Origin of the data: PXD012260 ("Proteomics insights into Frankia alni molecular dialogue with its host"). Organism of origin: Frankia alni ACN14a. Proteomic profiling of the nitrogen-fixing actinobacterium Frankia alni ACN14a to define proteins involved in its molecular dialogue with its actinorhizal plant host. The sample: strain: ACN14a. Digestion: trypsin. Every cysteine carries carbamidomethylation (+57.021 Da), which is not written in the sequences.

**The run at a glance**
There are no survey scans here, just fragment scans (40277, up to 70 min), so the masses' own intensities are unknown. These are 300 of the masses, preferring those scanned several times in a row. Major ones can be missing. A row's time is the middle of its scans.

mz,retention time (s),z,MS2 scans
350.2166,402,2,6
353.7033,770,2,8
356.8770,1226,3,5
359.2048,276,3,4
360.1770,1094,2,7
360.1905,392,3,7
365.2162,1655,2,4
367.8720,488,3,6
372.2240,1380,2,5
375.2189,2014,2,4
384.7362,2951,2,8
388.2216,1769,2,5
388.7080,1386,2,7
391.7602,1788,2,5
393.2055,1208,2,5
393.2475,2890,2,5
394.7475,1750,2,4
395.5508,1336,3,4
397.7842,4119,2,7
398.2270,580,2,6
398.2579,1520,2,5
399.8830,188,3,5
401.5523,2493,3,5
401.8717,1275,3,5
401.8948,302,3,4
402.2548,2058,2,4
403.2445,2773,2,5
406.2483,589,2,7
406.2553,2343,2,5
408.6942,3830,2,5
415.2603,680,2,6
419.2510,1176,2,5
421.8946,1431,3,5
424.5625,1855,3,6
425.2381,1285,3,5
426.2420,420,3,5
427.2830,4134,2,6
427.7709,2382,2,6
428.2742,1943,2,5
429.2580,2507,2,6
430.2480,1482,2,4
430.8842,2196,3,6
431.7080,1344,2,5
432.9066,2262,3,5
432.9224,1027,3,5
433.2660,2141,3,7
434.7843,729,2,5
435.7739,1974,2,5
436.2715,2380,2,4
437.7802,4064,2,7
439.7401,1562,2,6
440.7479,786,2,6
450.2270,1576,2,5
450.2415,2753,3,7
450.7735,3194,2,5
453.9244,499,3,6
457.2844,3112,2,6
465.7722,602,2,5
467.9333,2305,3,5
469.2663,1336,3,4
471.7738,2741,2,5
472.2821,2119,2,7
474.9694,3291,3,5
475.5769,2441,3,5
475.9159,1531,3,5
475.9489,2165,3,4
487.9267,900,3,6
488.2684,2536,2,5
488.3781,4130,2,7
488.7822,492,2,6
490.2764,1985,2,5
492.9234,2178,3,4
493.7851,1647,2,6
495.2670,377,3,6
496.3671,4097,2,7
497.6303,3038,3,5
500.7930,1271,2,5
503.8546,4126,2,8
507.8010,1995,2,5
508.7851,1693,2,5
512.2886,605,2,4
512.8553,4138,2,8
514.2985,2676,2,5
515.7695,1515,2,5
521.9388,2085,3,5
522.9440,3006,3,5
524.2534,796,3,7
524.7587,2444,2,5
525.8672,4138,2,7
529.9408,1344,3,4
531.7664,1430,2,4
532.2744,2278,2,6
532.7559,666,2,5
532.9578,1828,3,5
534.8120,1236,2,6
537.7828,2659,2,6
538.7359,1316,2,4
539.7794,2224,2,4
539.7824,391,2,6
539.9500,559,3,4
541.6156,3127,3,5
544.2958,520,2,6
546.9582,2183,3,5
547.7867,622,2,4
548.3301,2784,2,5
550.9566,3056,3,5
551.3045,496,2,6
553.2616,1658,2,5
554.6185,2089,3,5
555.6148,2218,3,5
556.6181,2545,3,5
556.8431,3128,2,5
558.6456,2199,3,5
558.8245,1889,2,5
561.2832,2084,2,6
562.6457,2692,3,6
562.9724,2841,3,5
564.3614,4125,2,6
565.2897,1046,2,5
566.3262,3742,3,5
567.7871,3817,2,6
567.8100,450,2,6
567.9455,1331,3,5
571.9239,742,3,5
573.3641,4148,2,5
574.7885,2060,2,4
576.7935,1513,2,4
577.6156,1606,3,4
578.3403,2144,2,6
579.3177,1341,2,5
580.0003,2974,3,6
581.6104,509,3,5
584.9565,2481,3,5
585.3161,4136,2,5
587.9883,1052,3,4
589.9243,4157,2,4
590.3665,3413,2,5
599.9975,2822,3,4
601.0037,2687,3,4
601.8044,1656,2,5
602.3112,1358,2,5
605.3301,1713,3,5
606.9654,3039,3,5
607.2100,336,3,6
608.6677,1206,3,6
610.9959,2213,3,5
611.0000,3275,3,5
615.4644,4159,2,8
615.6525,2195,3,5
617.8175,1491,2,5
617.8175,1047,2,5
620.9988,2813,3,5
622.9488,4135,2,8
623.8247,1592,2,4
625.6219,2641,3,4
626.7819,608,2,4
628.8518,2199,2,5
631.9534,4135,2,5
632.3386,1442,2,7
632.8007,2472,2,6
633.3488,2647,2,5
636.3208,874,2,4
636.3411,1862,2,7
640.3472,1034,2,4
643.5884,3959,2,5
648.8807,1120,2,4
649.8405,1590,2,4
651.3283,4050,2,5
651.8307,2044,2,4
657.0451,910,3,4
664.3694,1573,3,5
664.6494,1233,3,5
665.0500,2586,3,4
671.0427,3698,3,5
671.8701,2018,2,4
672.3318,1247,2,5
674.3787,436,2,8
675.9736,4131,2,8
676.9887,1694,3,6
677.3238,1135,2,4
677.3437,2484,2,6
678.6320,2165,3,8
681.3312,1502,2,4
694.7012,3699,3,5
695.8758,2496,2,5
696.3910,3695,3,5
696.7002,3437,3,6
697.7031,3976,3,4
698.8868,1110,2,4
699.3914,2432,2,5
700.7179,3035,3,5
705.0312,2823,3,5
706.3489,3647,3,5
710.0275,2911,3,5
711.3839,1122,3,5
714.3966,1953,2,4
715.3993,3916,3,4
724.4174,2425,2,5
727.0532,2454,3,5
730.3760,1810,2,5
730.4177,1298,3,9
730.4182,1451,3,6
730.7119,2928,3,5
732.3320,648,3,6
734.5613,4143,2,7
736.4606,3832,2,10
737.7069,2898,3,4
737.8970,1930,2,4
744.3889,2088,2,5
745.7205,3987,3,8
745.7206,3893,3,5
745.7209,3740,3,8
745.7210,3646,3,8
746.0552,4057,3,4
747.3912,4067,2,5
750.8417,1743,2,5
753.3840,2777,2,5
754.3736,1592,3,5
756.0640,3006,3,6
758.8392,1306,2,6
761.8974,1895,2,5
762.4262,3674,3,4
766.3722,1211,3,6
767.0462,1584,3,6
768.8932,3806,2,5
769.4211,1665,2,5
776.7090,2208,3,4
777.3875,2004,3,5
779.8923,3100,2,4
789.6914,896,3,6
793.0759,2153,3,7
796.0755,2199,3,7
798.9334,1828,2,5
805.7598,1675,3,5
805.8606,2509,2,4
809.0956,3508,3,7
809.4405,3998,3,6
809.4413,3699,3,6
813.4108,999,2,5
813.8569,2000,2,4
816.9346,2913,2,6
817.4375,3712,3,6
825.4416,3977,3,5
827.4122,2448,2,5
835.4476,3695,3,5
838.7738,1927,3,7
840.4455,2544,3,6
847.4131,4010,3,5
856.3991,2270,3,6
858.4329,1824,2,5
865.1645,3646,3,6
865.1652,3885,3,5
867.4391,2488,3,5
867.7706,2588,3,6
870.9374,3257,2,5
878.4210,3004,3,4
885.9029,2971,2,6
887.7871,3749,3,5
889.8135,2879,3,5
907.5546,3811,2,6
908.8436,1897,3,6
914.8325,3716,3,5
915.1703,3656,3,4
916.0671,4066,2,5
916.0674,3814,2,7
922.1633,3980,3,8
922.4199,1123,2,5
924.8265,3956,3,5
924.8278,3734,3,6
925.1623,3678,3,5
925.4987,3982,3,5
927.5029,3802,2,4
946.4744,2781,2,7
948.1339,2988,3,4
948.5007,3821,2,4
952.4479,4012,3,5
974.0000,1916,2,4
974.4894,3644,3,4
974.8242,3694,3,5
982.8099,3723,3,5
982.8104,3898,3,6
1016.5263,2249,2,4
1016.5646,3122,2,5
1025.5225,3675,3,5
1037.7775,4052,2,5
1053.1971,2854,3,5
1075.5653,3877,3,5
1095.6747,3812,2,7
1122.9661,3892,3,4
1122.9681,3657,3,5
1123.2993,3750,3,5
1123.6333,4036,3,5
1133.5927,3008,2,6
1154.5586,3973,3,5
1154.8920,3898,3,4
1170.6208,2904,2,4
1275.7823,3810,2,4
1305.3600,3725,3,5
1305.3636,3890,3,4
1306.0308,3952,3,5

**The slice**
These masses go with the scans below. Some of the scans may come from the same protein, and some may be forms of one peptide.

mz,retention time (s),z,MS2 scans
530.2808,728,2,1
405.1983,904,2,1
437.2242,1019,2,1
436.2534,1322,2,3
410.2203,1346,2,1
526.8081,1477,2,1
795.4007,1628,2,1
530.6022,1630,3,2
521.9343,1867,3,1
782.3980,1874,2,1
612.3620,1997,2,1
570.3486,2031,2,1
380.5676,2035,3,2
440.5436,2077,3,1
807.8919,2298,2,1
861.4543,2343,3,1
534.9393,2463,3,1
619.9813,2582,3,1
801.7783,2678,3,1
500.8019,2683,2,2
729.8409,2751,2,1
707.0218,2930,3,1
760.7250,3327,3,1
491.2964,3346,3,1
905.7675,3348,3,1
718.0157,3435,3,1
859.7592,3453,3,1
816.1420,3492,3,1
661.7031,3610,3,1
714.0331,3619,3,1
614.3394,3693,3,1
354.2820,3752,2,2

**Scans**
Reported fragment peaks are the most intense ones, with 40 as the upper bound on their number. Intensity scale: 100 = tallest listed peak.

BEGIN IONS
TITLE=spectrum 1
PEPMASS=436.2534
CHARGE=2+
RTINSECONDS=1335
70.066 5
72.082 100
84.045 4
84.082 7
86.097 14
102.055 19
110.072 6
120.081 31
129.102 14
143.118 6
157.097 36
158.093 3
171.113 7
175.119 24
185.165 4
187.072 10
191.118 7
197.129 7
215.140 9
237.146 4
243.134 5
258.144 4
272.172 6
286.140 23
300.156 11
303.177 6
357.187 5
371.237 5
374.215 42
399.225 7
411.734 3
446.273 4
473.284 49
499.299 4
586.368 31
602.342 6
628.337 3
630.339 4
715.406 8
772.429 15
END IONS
Peak identities: y1 +R 175.119 | y2 +Q 303.177 | y3 +A 374.215 | y4 +V 473.284 | y4++ 237.146 | y5 +L 586.368 | y6 +E 715.406 | y7 +G 772.429 | b2 +VG 157.097 | b3 +E 286.140 | b4 +L 399.225 | y1-NH3 158.093 | y3-NH3 357.187 | a2 129.102 | a3 258.144 | VA-CO internal 143.118 | VA internal 171.113 | GE internal 187.072 | EL-CO internal 215.140 | EL internal 243.134 | GEL internal 300.156 | immonium V 72.082 | immonium E-H2O 84.045 | immonium L/I 86.097 | immonium E 102.055
Possible sequences:
  VGELVAQR, very high, 99%
Protein: Large ribosomal subunit protein uL18 (rplR, Q0RRQ5)

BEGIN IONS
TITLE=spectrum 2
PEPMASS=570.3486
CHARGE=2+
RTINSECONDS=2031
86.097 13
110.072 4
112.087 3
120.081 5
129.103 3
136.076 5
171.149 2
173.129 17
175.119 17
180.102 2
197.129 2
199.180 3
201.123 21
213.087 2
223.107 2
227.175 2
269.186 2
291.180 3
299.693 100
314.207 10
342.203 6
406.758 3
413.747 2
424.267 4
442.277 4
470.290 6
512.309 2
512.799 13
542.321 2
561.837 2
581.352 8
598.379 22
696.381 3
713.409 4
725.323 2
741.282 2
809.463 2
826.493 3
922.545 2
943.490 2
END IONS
Peak identities: y1 +R 175.119 | y5 598.379 | y5++ 299.693 | y6 +D 713.409 | y7 +L 826.493 | y7++ 413.747 | y8++ +L 470.290 | b2 +SI 201.123 | b3 +L 314.207 | b5 +LD 542.321 | y5-NH3 581.352 | y5-NH3++ 291.180 | y6-NH3 696.381 | y8-NH3 922.545 | a2 173.129 | parent-NH3++ 561.837 | IL-CO internal 199.180 | DP internal 213.087 | IL internal 227.175 | LLD internal 342.203 | PAVR internal 424.267 | immonium L/I 86.097 | immonium R-NH3 112.087
Possible sequences:
  SILLDPAVRR, very high, 99%
Protein: Multifunctional fusion protein (glyQS, Q0RP65)

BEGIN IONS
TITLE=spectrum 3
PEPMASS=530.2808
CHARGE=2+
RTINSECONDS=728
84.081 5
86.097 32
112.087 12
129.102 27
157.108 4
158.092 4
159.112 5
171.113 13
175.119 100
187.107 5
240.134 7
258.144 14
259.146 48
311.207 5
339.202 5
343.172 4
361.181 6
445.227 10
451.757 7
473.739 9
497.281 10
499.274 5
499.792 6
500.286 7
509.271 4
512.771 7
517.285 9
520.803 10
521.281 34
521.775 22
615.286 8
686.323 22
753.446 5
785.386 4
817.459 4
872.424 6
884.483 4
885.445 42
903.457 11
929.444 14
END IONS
Peak identities: y1 +R 175.119 | y3 +AD 361.181 | y4 +R 517.285 | y8++ 445.227 | y9++ +G 473.739 | b2 +LG 171.113 | b3 +S 258.144 | b9 885.445 | y1-H2O 157.108 | y1-NH3 158.092 | y3-H2O 343.172 | y4-H2O 499.274 | y5-NH3 615.286 | y6-NH3 686.323 | y7-NH3 785.386 | y8-NH3 872.424 | y9-NH3 929.444 | b3-H2O 240.134 | b4-H2O 339.202 | parent-H2O++ 521.281 | SV-CO internal 159.112 | SV internal 187.107 | immonium L/I 86.097 | immonium R-NH3 112.087
Possible sequences:
  LGSVADRADR, very high, 99%
Protein: Multifunctional fusion protein (glyQS, Q0RP65)

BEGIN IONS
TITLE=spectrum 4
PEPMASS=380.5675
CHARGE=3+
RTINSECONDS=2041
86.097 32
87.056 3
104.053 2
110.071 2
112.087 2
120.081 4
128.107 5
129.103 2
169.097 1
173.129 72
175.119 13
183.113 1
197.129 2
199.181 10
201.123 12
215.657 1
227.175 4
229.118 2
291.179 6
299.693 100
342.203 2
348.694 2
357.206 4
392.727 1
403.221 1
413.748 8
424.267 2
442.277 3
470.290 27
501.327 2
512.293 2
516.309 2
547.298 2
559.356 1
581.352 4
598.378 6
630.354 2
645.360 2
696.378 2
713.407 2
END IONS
The same neutral mass as scan 2, at another charge and at about the same time. The peaks in common include that scan's b2, y1, y5, y5++, y6, y7++ and y8++.
Peak identities: y1 +R 175.119 | y4 +AVR 501.327 | y5 +P 598.378 | y5++ 299.693 | y6 +D 713.407 | y6++ 357.206 | y7++ +L 413.748 | y8++ +L 470.290 | b2 +SI 201.123 | y5-NH3 581.352 | y5-NH3++ 291.179 | y6-NH3 696.378 | y6-NH3++ 348.694 | b2-H2O 183.113 | a2 173.129 | PA internal 169.097 | IL-CO internal 199.181 | IL internal 227.175 | LD internal 229.118 | LLD internal 342.203 | PAVR internal 424.267 | immonium L/I 86.097 | immonium R-NH3 112.087
Possible sequences:
  SILLDPAVRR, very high, 99%
Protein: Multifunctional fusion protein (glyQS, Q0RP65)

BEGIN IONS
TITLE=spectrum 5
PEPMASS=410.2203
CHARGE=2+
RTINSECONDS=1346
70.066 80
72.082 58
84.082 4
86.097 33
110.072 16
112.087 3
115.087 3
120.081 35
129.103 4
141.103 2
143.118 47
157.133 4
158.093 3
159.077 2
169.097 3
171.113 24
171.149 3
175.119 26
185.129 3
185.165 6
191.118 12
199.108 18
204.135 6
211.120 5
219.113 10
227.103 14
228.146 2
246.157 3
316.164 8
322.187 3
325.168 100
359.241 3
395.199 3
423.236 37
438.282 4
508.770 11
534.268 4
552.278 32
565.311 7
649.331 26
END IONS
Peak identities: y1 +R 175.119 | y2 +F 322.187 | y3 +T 423.236 | y4 +E 552.278 | y5 +P 649.331 | y5++ 325.168 | b2 +VA 171.113 | y1-NH3 158.093 | y4-H2O 534.268 | y5-H2O++ 316.164 | a2 143.118 | AP-CO internal 141.103 | AP internal 169.097 | PE-CO internal 199.108 | PE internal 227.103 | immonium P 70.066 | immonium V 72.082 | immonium R-NH3 112.087 | immonium F 120.081
Possible sequences:
  VAPETFR, very high, 99%
Protein: Multifunctional fusion protein (glyQS, Q0RP65)

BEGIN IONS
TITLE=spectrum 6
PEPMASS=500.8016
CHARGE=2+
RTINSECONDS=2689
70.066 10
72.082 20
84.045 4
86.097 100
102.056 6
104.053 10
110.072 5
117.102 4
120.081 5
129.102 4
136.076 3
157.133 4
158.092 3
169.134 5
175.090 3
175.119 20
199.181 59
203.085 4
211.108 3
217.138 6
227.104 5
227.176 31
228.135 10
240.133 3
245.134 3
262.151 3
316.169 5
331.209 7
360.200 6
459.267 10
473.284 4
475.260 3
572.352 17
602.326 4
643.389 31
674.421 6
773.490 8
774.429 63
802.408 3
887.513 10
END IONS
Peak identities: y1 +R 175.119 | y3 +GV 331.209 | y4 +Q 459.267 | y5 +L 572.352 | y6 +A 643.389 | y7 +M 774.429 | y8 +L 887.513 | b2 +IL 227.176 | y1-NH3 158.092 | a2 199.181 | MA-CO internal 175.090 | MA internal 203.085 | LM-CO internal 217.138 | LM internal 245.134 | LMA internal 316.169 | immonium V 72.082 | immonium Q-NH3 84.045 | immonium L/I 86.097 | immonium M 104.053
Possible sequences:
  ILMALQGVR, very high, 99%
Protein: Multifunctional fusion protein (glyQS, Q0RP65)

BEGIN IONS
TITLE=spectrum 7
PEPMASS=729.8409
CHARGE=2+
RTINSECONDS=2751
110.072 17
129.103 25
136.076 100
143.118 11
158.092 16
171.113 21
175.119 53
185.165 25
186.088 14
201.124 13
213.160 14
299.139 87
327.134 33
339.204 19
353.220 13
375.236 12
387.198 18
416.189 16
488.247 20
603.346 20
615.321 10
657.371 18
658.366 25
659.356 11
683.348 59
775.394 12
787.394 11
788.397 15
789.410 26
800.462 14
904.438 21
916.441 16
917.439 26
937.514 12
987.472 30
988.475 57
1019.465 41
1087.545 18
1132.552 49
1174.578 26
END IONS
Peak identities: y1 +R 175.119 | y3 +TV 375.236 | y5 +ID 603.346 | y7 +AD 789.410 | y8 +D 904.438 | y9 +D 1019.465 | y10 +L 1132.552 | b2 +YY 327.134 | y1-NH3 158.092 | a2 299.139 | TV internal 201.124 | immonium Y 136.076
Possible sequences:
  YYLDDADIDTVR, very high, 99%
Protein: Multifunctional fusion protein (glyQS, Q0RP65)
Another precursor seems to contribute: LGLSVAEEAVTPDR [z=2] - b2 171.113 | y3 387.198 | y4 488.247 | y7 787.394 | y8 916.441 | y9 987.472

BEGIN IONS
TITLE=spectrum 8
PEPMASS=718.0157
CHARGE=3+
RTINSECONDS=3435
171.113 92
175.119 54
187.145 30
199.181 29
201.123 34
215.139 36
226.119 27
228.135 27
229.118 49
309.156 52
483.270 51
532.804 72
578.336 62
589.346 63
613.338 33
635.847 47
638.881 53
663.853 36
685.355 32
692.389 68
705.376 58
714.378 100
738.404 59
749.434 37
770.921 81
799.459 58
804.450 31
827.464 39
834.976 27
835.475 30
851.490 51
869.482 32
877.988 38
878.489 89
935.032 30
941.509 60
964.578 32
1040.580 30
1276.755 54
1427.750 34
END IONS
Peak identities: no ion series assigned
Possible sequences: not identified

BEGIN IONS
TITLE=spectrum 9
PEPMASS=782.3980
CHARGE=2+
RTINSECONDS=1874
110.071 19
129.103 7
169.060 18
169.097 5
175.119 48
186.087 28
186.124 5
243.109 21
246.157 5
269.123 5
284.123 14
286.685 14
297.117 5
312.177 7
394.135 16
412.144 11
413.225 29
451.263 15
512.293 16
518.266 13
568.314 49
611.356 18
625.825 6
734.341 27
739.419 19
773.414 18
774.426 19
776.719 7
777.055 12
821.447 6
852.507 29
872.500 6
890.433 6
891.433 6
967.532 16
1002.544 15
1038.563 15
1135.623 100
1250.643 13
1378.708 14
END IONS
Peak identities: y1 +R 175.119 | y2 +H 312.177 | y3 +T 413.225 | y4 +V 512.293 | y5 +V 611.356 | y6 +Q 739.419 | y7 +L 852.507 | y8 +D 967.532 | y9 +A 1038.563 | y10 +P 1135.623 | y10++ 568.314 | y11 +D 1250.643 | y11++ 625.825 | y13 +GA 1378.708 | b2 +GQ 186.087 | b3 +G 243.109 | b2-NH3 169.060 | b4-NH3 297.117 | b5-NH3 412.144 | PA internal 169.097 | ADP internal 284.123 | immonium H 110.071
Possible sequences:
  GQGADPADLQVVTHR, very high, 99%
Protein: Multifunctional fusion protein (glyQS, Q0RP65)

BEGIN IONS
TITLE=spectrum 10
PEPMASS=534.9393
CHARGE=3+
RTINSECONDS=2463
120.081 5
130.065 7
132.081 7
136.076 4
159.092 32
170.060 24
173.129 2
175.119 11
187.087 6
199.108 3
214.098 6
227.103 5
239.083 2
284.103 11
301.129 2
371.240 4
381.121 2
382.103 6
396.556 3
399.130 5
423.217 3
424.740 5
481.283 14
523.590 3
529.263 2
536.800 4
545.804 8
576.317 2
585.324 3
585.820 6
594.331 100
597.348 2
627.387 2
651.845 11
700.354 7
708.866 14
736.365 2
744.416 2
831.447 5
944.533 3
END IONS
Peak identities: y1 +R 175.119 | y3 +PV 371.240 | y7++ 424.740 | y8++ +L 481.283 | y9++ +E 545.804 | y10++ +P 594.331 | y10+++ 396.556 | y11++ +D 651.845 | y12++ +N 708.866 | b2 +WN 301.129 | y5-NH3 597.348 | y6-NH3 744.416 | y7-NH3 831.447 | y8-NH3 944.533 | y9-H2O++ 536.800 | y10-H2O++ 585.324 | y10-NH3++ 585.820 | y12-NH3++ 700.354 | b2-NH3 284.103 | b3-NH3 399.130 | parent-NH3+++ 529.263 | PE-CO internal 199.108 | PE internal 227.103 | immonium F 120.081 | immonium W 159.092
Possible sequences:
  WNDPELSFSRPVR, very high, 99%
Protein: Multifunctional fusion protein (glyQS, Q0RP65)

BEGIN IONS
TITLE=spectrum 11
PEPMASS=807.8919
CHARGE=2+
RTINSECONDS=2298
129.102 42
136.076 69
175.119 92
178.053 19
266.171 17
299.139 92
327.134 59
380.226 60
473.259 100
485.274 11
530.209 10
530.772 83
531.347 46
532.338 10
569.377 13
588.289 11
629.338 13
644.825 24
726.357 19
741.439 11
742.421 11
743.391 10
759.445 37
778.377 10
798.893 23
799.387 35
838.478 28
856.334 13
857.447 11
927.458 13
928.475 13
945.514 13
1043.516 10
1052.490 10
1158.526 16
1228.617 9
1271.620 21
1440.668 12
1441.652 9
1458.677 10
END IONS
Against scan 7, the neutral mass is about 156.10 Da heavier. Recurring here: scan 7's b2 and y1. Shifted by that mass: scan 7's y5 to 759.445 (y6 here), y7 to 945.514 (y8 here).
Peak identities: y1 +R 175.119 | y6 759.445 | y6++ 380.226 | y8 +AD 945.514 | y8++ 473.259 | y9++ +D 530.772 | y10++ +D 588.289 | y11++ +L 644.825 | y12++ +Y 726.357 | b2 +YY 327.134 | b7 856.334 | b12 1440.668 | y5-NH3 629.338 | y6-H2O 741.439 | y6-NH3 742.421 | y7-NH3 857.447 | y8-NH3 928.475 | y9-NH3 1043.516 | y10-NH3 1158.526 | y11-NH3 1271.620 | a2 299.139 | immonium Y 136.076
Possible sequences:
  YYLDDADIDTVRR, very high, 99%
Protein: Multifunctional fusion protein (glyQS, Q0RP65)

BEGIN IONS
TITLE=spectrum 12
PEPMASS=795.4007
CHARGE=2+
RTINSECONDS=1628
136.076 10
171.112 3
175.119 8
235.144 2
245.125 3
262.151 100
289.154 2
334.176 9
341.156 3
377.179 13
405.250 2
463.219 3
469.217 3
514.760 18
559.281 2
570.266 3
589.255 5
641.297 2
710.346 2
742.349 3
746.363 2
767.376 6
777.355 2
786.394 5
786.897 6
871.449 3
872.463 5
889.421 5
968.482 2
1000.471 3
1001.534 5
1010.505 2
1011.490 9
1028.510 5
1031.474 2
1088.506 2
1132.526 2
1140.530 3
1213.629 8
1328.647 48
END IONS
Peak identities: y1 +R 175.119 | y2 +S 262.151 | y3 +D 377.179 | y5 +PD 589.255 | y9 1028.510 | y9++ 514.760 | y12++ +YVE 710.346 | b2 +VA 171.112 | b3 +Y 334.176 | b9 1001.534 | b11 +PD 1213.629 | b12 +D 1328.647 | y2-NH3 245.125 | y9-H2O 1010.505 | y9-NH3 1011.490 | y10-NH3 1140.530 | parent-H2O++ 786.394 | AYVE internal 463.219 | immonium Y 136.076 | parent-H2O++ iso1 786.897
Possible sequences:
  VAYVEPSVRPDDSR, very high, 99%
Protein: Multifunctional fusion protein (glyQS, Q0RP65)
Another precursor seems to contribute: GSTEEAQFTATGAGAGH [z=2] - y4 341.156 | y6 469.217 | y7 570.266 | y8 641.297 | y9 742.349 | y10 889.421 | y12 1088.506

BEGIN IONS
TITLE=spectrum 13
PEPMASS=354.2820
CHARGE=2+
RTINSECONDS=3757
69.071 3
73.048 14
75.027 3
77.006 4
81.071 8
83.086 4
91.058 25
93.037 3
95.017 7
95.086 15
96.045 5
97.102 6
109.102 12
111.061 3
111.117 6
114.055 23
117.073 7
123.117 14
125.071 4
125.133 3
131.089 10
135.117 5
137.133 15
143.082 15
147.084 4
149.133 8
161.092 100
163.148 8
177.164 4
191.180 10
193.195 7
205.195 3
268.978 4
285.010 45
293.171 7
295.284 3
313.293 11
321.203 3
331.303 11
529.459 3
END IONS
Peak identities: no ion series assigned
Possible sequences: none found

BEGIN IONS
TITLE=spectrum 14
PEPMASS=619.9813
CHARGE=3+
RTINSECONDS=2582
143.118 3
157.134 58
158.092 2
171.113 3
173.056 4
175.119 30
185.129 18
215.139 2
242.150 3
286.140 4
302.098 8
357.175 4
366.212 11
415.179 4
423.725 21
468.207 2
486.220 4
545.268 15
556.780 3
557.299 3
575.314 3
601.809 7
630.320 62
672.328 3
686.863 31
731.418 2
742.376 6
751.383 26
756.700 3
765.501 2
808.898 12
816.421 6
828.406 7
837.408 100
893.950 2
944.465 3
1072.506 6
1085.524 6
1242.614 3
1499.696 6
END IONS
Peak identities: y1 +R 175.119 | y5 575.314 | y6 +R 731.418 | y6++ 366.212 | y7++ +D 423.725 | y10++ +GAD 545.268 | y11++ +L 601.809 | y12++ +G 630.320 | y13++ +I 686.863 | y14++ +E 751.383 | y15++ +D 808.898 | y16++ +G 837.408 | y17++ +L 893.950 | b2 +AL 185.129 | b3 +G 242.150 | b4 +D 357.175 | b5 +E 486.220 | y1-NH3 158.092 | y5-H2O 557.299 | y10-NH3 1072.506 | y12-NH3 1242.614 | y14-H2O++ 742.376 | y16-H2O++ 828.406 | b5-H2O 468.207 | a2 157.134 | LG-CO internal 143.118 | LG internal 171.113 | GD internal 173.056 | TL internal 215.139 | LGD internal 286.140 | GDE internal 302.098
Possible sequences:
  ALGDEIGLGADDRATLDR, very high, 99%
Protein: Multifunctional fusion protein (glyQS, Q0RP65)

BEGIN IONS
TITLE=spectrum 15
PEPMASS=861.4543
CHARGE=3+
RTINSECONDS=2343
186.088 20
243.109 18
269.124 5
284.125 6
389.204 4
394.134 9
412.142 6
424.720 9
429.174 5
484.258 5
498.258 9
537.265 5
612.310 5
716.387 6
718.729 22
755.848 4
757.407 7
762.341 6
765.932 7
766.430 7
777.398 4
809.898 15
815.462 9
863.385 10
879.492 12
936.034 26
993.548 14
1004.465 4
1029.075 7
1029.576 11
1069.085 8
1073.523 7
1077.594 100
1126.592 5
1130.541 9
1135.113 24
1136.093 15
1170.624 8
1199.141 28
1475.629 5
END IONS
Compared with scan 9, the neutral mass is about 1018.56 Da heavier. Shared peaks include scan 9's b2 and b3. Shifted by that mass, divided by the ion's charge: that scan's y10++ to 1077.594 (y19++ here), y11++ to 1135.113 (y20++ here).
Peak identities: y13++ 765.932 | y14++ +V 815.462 | y15++ +Q 879.492 | y16++ +L 936.034 | y17++ +D 993.548 | y18++ +A 1029.075 | y19++ +P 1077.594 | y20++ +D 1135.113 | y21++ +A 1170.624 | y22++ +G 1199.141 | b2 +GQ 186.088 | b3 +G 243.109 | b5 +AD 429.174 | y19-NH3++ 1069.085 | y20-NH3++ 1126.592 | b5-NH3 412.142 | ADP internal 284.125 | y13++ iso1 766.430 | y18++ iso1 1029.576
Possible sequences:
  GQGADPADLQVVTHRDVEHVALVR, high, 90%
Protein: Multifunctional fusion protein (glyQS, Q0RP65)

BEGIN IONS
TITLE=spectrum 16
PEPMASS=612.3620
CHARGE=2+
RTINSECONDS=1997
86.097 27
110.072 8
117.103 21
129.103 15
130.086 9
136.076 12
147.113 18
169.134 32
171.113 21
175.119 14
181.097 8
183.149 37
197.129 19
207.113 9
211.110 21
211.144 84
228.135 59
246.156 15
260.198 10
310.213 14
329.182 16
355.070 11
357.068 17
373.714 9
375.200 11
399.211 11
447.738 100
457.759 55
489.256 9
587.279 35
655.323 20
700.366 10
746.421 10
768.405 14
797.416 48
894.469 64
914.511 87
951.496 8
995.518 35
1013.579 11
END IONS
Peak identities: y1 +K 147.113 | y2 +L 260.198 | y6 746.421 | y6++ 373.714 | y8 +PA 914.511 | y8++ 457.759 | y9 +V 1013.579 | b2 +LP 211.144 | b3 +V 310.213 | y1-H2O 129.103 | y1-NH3 130.086 | a2 183.149 | PAHSYV internal 655.323 | immonium L/I 86.097 | immonium H 110.072 | immonium Y 136.076
Possible sequences:
  LPVPAHSYVLK, very high, 99%
Protein: Multifunctional fusion protein (glyQS, Q0RP65)

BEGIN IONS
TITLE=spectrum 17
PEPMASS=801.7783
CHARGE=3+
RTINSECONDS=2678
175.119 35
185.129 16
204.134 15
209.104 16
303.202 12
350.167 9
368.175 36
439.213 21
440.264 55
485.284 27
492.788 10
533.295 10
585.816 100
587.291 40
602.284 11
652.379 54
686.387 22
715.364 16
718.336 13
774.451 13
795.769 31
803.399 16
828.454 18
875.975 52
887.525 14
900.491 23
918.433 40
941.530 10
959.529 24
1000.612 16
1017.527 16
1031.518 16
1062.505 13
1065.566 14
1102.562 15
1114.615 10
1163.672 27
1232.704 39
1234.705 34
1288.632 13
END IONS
Peak identities: y1 +R 175.119 | y5 485.284 | y7 +TE 715.364 | y8 +L 828.454 | y9++ +R 492.788 | y11++ +GE 585.816 | y17++ 875.975 | y20++ +PAD 1017.527 | b6 652.379 | b12 1232.704 | b18++ 959.529 | b22++ 1114.615 | parent-NH3+++ 795.769 | AI internal 185.129
Possible sequences:
  RIVPADAPAILDGERLTEPAAAR at M+1, high, 90%
Protein: Multifunctional fusion protein (glyQS, Q0RP65)

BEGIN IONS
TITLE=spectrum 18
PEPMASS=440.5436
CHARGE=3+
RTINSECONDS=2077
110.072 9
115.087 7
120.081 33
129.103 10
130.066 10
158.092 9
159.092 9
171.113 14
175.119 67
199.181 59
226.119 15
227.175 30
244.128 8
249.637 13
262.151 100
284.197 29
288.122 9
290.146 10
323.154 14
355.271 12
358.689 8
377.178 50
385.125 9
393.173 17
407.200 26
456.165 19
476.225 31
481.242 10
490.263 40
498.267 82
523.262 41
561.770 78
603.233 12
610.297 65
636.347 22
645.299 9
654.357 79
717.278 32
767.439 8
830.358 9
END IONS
Peak identities: y1 +R 175.119 | y2 +S 262.151 | y3 +D 377.178 | y4 +L 490.263 | b3 +CSH 385.125 | b4 +A 456.165 | b5 +F 603.233 | b6 +N 717.278 | b7 +I 830.358 | y1-NH3 158.092 | immonium H 110.072 | immonium F 120.081
Possible sequences:
  CSHAFNILDSR, very high, 99%
Protein: Multifunctional fusion protein (glyQS, Q0RP65)
Another precursor seems to contribute: LLGVPPER [z=2] - b2 227.175 | b3 284.197 | y4 498.267 | y6 654.357 | y7 767.439

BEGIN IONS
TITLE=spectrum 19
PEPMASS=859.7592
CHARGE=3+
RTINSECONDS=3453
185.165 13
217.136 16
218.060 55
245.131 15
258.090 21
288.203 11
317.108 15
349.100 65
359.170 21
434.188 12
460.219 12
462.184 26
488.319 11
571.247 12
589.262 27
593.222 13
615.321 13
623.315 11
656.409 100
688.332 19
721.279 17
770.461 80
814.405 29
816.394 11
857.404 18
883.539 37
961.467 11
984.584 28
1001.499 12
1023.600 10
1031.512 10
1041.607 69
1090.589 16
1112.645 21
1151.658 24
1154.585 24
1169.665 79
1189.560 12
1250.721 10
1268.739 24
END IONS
Peak identities: y2 +LR 288.203 | y4 +TV 488.319 | y6 +PA 656.409 | y8 +LN 883.539 | y9 +T 984.584 | y10 +G 1041.607 | y11 +A 1112.645 | y12 +G 1169.665 | y13 +V 1268.739 | b2 +GC 218.060 | b3 +M 349.100 | b4 +I 462.184 | b5 +M 593.222 | b6 +Q 721.279 | y10-H2O 1023.600 | y12-H2O 1151.658 | y13-H2O 1250.721 | a4 434.188 | MI-CO internal 217.136 | MI internal 245.131 | PFN internal 359.170 | PFNT internal 460.219 | PFNTE internal 589.262 | PFNTEV internal 688.332
Possible sequences:
  GCMIMQPFNTEVGAGTLNPATVLR, very high, 99%
Protein: Multifunctional fusion protein (glyQS, Q0RP65)

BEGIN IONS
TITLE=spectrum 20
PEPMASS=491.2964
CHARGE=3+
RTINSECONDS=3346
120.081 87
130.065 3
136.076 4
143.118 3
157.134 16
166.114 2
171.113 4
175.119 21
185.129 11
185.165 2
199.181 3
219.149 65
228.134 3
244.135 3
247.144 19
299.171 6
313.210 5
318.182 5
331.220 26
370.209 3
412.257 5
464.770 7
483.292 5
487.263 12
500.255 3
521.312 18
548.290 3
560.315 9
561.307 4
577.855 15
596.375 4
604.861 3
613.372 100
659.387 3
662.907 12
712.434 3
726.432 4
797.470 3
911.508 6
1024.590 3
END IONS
Peak identities: y1 +R 175.119 | y2 +R 331.220 | y2++ 166.114 | y8++ 464.770 | y9++ +I 521.312 | y10++ +I 577.855 | y11++ +A 613.372 | y12++ +V 662.907 | b2 +FV 247.144 | b3 +A 318.182 | y2-H2O 313.210 | y4-NH3 500.255 | y6-NH3 726.432 | y7-NH3 797.470 | y8-NH3 911.508 | y9-NH3 1024.590 | y11-NH3++ 604.861 | a2 219.149 | VA-CO internal 143.118 | AI-CO internal 157.134 | VA internal 171.113 | AI internal 185.129 | IN internal 228.134 | INA internal 299.171 | AIIN internal 412.257 | immonium F 120.081
Possible sequences:
  FVAIINALLADRR, very high, 99%
Protein: Cytochrome P450 (FRAAL0483, Q0RTE3)

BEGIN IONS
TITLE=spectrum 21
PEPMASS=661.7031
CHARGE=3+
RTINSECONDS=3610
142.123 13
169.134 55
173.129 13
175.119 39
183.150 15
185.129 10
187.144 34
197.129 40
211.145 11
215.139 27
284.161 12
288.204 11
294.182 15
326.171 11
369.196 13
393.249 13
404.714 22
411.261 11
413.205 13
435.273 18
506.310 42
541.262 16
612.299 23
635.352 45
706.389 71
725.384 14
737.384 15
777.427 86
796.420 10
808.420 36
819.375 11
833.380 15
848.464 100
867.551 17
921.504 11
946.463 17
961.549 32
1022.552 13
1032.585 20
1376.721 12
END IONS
Peak identities: y1 +R 175.119 | y2 +L 288.204 | y3 +F 435.273 | y4 +A 506.310 | y5 +E 635.352 | y6 +A 706.389 | y7 +A 777.427 | y8 +A 848.464 | y9 +L 961.549 | y10 +A 1032.585 | y13 +SEQ 1376.721 | b2 +LT 215.139 | b4 +PV 411.261 | b10 1022.552 | b2-H2O 197.129 | b3-H2O 294.182 | b4-H2O 393.249 | a2 187.144 | AL internal 185.129 | PVS internal 284.161 | PVSE internal 413.205 | PVSEQ internal 541.262 | PVSEQA internal 612.299
Possible sequences:
  LTPVPVSEQALAAAEAFLR, very high, 99%
Protein: Multifunctional fusion protein (glyQS, Q0RP65)

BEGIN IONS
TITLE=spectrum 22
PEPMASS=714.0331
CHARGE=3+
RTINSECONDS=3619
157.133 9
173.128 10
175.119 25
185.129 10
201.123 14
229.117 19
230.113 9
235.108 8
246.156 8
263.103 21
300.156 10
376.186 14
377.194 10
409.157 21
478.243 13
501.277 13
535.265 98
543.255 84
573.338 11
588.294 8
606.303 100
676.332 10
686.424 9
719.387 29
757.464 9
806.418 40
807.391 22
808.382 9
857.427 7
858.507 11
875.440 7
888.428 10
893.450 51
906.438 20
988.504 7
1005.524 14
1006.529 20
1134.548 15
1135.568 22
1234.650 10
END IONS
Peak identities: y1 +R 175.119 | y2 +A 246.156 | y3 +M 377.194 | y4 +T 478.243 | y5 +G 535.265 | y6 +A 606.303 | y7 +L 719.387 | y8 +S 806.418 | y9 +S 893.450 | y10 +L 1006.529 | y11 +E 1135.568 | y12 +V 1234.650 | b2 +FD 263.103 | b3 +L 376.186 | b6 +ATQ 676.332 | b8 +MV 906.438 | b10 +VE 1134.548 | y6-H2O 588.294 | y9-H2O 875.440 | b8-H2O 888.428 | a2 235.108 | LA-CO internal 157.133 | LS-CO internal 173.128 | LA internal 185.129 | LS internal 201.123 | DL internal 229.117 | TQ internal 230.113 | DLA internal 300.156
Possible sequences:
  FDLATQMVVELSSLAGTMAR, very high, 99%
Protein: Multifunctional fusion protein (glyQS, Q0RP65)

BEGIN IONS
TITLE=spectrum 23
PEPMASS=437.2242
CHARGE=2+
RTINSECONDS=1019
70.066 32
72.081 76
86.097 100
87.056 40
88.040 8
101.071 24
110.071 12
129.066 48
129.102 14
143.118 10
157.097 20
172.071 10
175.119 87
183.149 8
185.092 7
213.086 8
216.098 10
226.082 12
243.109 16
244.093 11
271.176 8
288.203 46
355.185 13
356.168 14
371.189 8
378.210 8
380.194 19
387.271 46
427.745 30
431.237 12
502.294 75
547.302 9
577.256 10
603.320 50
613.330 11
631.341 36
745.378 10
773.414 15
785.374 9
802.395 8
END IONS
Peak identities: y1 +R 175.119 | y2 +I 288.203 | y3 +V 387.271 | y4 +D 502.294 | y5 +E 631.341 | y6 +N 745.378 | b2 +AG 129.066 | b3 +N 243.109 | y2-NH3 271.176 | y5-H2O 613.330 | y7-NH3 785.374 | b3-NH3 226.082 | a2 101.071 | GN internal 172.071 | NE-CO internal 216.098 | NE internal 244.093 | immonium V 72.081 | immonium L/I 86.097 | immonium N 87.056 | immonium D 88.040
Possible sequences:
  AGNEDVIR, very high, 99%
Protein: Multifunctional fusion protein (glyQS, Q0RP65)

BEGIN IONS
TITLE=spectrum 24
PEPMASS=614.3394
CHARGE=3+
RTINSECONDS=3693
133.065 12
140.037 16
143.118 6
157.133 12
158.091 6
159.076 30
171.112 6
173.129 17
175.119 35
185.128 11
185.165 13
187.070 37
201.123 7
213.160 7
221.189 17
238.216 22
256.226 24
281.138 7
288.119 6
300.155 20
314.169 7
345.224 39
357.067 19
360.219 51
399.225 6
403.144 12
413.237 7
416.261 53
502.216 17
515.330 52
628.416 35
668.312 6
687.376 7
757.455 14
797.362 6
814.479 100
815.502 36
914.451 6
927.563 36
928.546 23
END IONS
Peak identities: y1 +R 175.119 | y3 +GL 345.224 | y4 +A 416.261 | y5 +V 515.330 | y6 +L 628.416 | y7 +E 757.455 | y8 +G 814.479 | y9 +L 927.563 | b2 +DA 187.070 | b3 +T 288.119 | b4 +D 403.144 | b5 +V 502.216 | b9 914.451 | y1-NH3 158.091 | y8-NH3++ 399.225 | b8-H2O 797.362 | a2 159.076 | LG-CO internal 143.118 | LA-CO internal 157.133 | LG internal 171.112 | LA internal 185.128 | VL-CO internal 185.165 | VL internal 213.160 | AEV internal 300.155 | LAE internal 314.169 | VLAE internal 413.237
Possible sequences:
  DATDVLAEVLGELVAGLR, very high, 99%
Protein: Multifunctional fusion protein (glyQS, Q0RP65)

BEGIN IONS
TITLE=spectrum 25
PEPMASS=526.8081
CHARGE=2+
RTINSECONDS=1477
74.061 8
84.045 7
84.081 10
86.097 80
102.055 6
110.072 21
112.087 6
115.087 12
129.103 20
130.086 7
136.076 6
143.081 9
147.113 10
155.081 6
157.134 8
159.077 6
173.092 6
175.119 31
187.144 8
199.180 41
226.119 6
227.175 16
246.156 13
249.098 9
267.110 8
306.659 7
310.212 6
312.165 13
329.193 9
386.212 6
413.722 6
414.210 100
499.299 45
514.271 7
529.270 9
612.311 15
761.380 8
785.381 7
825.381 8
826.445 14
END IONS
Peak identities: y1 +K 147.113 | y6 612.311 | y6++ 306.659 | y8 +TI 826.445 | y8++ 413.722 | b2 +LL 227.175 | y1-H2O 129.103 | y1-NH3 130.086 | b3-H2O 310.212 | a2 199.180 | immonium T 74.061 | immonium K-NH3 84.081 | immonium L/I 86.097 | immonium H 110.072
Possible sequences:
  LLTIHDAAAK, high, 90%
Protein: Transcritional regulator (FRAAL6128, Q0RCS3)

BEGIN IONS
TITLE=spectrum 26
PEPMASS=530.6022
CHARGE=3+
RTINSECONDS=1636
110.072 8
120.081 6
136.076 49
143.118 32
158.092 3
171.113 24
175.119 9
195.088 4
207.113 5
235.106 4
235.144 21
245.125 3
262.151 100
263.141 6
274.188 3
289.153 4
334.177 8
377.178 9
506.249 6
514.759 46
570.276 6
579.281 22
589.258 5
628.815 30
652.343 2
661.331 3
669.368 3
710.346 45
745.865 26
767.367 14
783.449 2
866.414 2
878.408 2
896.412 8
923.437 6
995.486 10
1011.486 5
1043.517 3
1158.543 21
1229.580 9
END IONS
Same neutral mass as scan 12, in a different charge state and at about the same time. Shared peaks include scan 12's b2, b3, y1, y2, y3, y5, y9++ and y12++.
Peak identities: y1 +R 175.119 | y2 +S 262.151 | y3 +D 377.178 | y5 +PD 589.258 | y9++ 514.759 | y10++ +E 579.281 | y11++ +V 628.815 | y12++ +Y 710.346 | y13++ +A 745.865 | b2 +VA 171.113 | b3 +Y 334.177 | y1-NH3 158.092 | y2-NH3 245.125 | y9-NH3 1011.486 | y9-NH3++ 506.249 | y10-H2O++ 570.276 | a2 143.118 | AY-CO internal 207.113 | AY internal 235.106 | YV-CO internal 235.144 | YV internal 263.141 | PSVRPD internal 652.343 | immonium Y 136.076
Possible sequences:
  VAYVEPSVRPDDSR, very high, 99%
Protein: Multifunctional fusion protein (glyQS, Q0RP65)

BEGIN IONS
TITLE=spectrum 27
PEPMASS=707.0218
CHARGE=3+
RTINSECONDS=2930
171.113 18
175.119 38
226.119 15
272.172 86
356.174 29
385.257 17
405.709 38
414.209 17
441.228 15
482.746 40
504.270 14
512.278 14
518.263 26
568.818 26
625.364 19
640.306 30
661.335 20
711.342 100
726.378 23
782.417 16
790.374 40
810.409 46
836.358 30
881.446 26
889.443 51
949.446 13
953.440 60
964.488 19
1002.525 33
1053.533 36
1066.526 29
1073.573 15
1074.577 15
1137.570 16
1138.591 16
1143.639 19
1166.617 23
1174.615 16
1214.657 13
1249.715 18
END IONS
Peak identities: y1 +R 175.119 | y2 +P 272.172 | y3 +L 385.257 | y5 +M[Oxidation]E 661.335 | y6 +E 790.374 | y7 +Y 953.440 | y8 +L 1066.526 | y9 +A 1137.570 | b4 414.209 | b6 +PE 640.306 | b7 +A 711.342 | b7++ 356.174 | b8 +V 810.409 | b8++ 405.709 | b9 +A 881.446 | b9++ 441.228 | b11 +TA 1053.533 | b12 +L 1166.617 | y6-CH4SO 726.378 | y7-CH4SO 889.443 | y8-CH4SO 1002.525 | y10-CH4SO 1174.615 | b10-H2O 964.488 | b10-H2O++ 482.746 | b11-H2O++ 518.263 | a8 782.417 | AV internal 171.113
Possible sequences:
  RAGEPEAVATALYEM[Oxidation]ELPR, very high, 99%
Protein: Multifunctional fusion protein (glyQS, Q0RP65)

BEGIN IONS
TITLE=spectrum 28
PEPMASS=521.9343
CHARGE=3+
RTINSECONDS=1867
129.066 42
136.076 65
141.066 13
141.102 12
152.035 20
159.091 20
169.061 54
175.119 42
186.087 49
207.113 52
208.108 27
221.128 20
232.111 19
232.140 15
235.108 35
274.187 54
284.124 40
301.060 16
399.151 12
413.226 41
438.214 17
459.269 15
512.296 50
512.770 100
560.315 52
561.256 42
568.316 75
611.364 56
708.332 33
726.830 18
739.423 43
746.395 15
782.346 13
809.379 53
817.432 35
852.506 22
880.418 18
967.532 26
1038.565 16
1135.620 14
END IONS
Same neutral mass as scan 9, at another charge and at about the same time. Shared peaks include scan 9's y4, y5, y6, y7, y8, y9, y10 and y10++.
Peak identities: y1 +R 175.119 | y3 +TH 413.226 | y4 +V 512.296 | y5 +V 611.364 | y6 +Q 739.423 | y7 +L 852.506 | y8 +D 967.532 | y9 +A 1038.565 | y10 +P 1135.620 | y10++ 568.316 | b2 +GQ 186.087 | b2-NH3 169.061 | ADP internal 284.124 | DPAD internal 399.151
Possible sequences:
  GQGADPADLQVVTHR, very high, 99%
Protein: Multifunctional fusion protein (glyQS, Q0RP65)

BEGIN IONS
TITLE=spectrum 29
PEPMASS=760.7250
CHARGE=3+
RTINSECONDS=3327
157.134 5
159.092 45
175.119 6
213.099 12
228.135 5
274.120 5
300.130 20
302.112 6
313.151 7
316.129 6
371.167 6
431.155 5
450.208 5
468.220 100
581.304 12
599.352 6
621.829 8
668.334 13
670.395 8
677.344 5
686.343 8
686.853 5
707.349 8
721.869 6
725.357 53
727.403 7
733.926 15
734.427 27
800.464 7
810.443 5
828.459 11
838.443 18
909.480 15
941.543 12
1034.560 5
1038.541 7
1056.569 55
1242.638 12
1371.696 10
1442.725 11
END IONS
Peak identities: y2 +GH 213.099 | y3 +S 300.130 | y4 +A 371.167 | y5 +P 468.220 | y6 +L 581.304 | y7 +S 668.334 | y8 +G 725.357 | y9 +L 838.443 | y10 +A 909.480 | b5 599.352 | b6 +A 670.395 | b7 +G 727.403 | b8 +T 828.459 | b9 +L 941.543 | b10 +D 1056.569 | b11 +W 1242.638 | b11++ 621.829 | b12 +E 1371.696 | b12++ 686.343 | b13 +A 1442.725 | b13++ 721.869 | y5-H2O 450.208 | y8-H2O 707.349 | b8-H2O 810.443 | b12-H2O++ 677.344 | a8 800.464 | DW-CO internal 274.120 | DW internal 302.112 | PASG internal 313.151 | WE internal 316.129 | DWE internal 431.155 | immonium W 159.092
Possible sequences:
  IRDLTAGTLDWEALGSLPASGH, very high, 99%
Protein: Multifunctional fusion protein (glyQS, Q0RP65)

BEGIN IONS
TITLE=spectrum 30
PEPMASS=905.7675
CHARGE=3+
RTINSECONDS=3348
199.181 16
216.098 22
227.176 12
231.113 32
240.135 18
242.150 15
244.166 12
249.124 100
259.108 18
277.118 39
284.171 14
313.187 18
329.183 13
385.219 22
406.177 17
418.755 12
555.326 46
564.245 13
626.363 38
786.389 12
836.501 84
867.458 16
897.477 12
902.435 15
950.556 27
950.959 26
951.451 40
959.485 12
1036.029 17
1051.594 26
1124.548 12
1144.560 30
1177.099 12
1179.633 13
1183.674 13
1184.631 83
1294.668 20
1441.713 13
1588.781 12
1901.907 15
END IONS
Peak identities: no ion series assigned
Possible sequences: none found

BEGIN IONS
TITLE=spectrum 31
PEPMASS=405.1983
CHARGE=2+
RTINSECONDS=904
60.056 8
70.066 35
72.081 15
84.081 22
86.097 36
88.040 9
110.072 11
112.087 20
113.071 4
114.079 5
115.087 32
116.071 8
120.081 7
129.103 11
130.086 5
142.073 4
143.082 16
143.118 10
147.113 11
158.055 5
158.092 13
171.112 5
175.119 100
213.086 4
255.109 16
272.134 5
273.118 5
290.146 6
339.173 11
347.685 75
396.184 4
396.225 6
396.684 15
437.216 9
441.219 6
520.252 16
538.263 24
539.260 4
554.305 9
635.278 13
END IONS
Peak identities: no ion series assigned
Possible sequences: no reliable match

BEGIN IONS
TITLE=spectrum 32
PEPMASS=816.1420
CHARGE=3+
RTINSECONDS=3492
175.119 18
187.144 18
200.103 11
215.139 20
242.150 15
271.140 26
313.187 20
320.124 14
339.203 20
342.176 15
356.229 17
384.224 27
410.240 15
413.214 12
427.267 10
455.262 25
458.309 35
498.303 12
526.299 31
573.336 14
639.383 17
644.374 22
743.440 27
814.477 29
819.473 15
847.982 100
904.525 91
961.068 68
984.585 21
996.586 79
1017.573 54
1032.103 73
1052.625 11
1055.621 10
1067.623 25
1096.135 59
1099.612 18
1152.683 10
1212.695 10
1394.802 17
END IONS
Peak identities: y1 +R 175.119 | y4 +VLA 458.309 | y5 +D 573.336 | y6 +A 644.374 | y7 +V 743.440 | y8 +A 814.477 | y10 +GL 984.585 | y11 +A 1055.621 | y14 +PEL 1394.802 | y16++ +SR 819.473 | y17++ +G 847.982 | y18++ +L 904.525 | y19++ +I 961.068 | y20++ +A 996.586 | y21++ +A 1032.103 | y22++ +A 1067.623 | y23++ +G 1096.135 | y24++ +L 1152.683 | b4 313.187 | b5 +A 384.224 | b6 +A 455.262 | b7 +A 526.299 | b8 +I 639.383 | b12 1052.625 | a5 356.229 | a6 427.267 | a7 498.303 | GAA internal 200.103 | ALG internal 242.150 | GAAA internal 271.140
Possible sequences:
  AALGAAAILGSRPELAGLAVADVLAR, very high, 99%
Protein: Multifunctional fusion protein (glyQS, Q0RP65)

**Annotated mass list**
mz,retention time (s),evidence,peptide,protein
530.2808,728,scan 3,LGSVADRADR,glyQS
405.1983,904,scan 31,unlabelled,-
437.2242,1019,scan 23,AGNEDVIR,glyQS
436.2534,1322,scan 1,VGELVAQR,rplR
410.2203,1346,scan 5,VAPETFR,glyQS
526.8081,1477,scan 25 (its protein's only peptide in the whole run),LLTIHDAAAK,Transcritional regulator (Q0RCS3) (rests on one peptide)
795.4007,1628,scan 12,VAYVEPSVRPDDSR,glyQS
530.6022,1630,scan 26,VAYVEPSVRPDDSR,glyQS
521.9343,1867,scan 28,GQGADPADLQVVTHR,glyQS
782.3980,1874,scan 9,GQGADPADLQVVTHR,glyQS
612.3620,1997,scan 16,LPVPAHSYVLK,glyQS
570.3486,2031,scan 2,SILLDPAVRR,glyQS
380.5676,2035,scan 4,SILLDPAVRR,glyQS
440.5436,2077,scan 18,CSHAFNILDSR,glyQS
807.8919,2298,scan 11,YYLDDADIDTVRR,glyQS
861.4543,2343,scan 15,GQGADPADLQVVTHRDVEHVALVR,glyQS
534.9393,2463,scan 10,WNDPELSFSRPVR,glyQS
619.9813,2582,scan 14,ALGDEIGLGADDRATLDR,glyQS
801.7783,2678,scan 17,RIVPADAPAILDGERLTEPAAAR at M+1,glyQS
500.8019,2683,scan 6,ILMALQGVR,glyQS
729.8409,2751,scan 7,YYLDDADIDTVR,glyQS
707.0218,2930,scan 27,RAGEPEAVATALYEM[Oxidation]ELPR,glyQS
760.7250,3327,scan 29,IRDLTAGTLDWEALGSLPASGH,glyQS
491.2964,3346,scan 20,FVAIINALLADRR,Cytochrome P450 (Q0RTE3)
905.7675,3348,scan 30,unlabelled,-
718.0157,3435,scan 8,unlabelled,-
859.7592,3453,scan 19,GCMIMQPFNTEVGAGTLNPATVLR,glyQS
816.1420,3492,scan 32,AALGAAAILGSRPELAGLAVADVLAR,glyQS
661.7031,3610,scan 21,LTPVPVSEQALAAAEAFLR,glyQS
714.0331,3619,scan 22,FDLATQMVVELSSLAGTMAR,glyQS
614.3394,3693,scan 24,DATDVLAEVLGELVAGLR,glyQS
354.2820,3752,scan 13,unlabelled,-

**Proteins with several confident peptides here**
- Scans 2, 3, 4, 5, 6, 7, 9, 10, 11, 12, 14, 15, 16, 17, 18, 19, 21, 22, 23, 24, 26, 27, 28, 29 and 32: 22 peptides of Multifunctional fusion protein (glyQS, Q0RP65). These scans cover residues 19-42, 51-64, 165-173, 200-212, 229-250, 402-425, 431-448, 455-467, 518-527, 622-629, 645-651, 663-672, 679-696, 703-722, 727-745, 791-816, 820-838, 932-954 and 1048-1069 of its 1069 residues.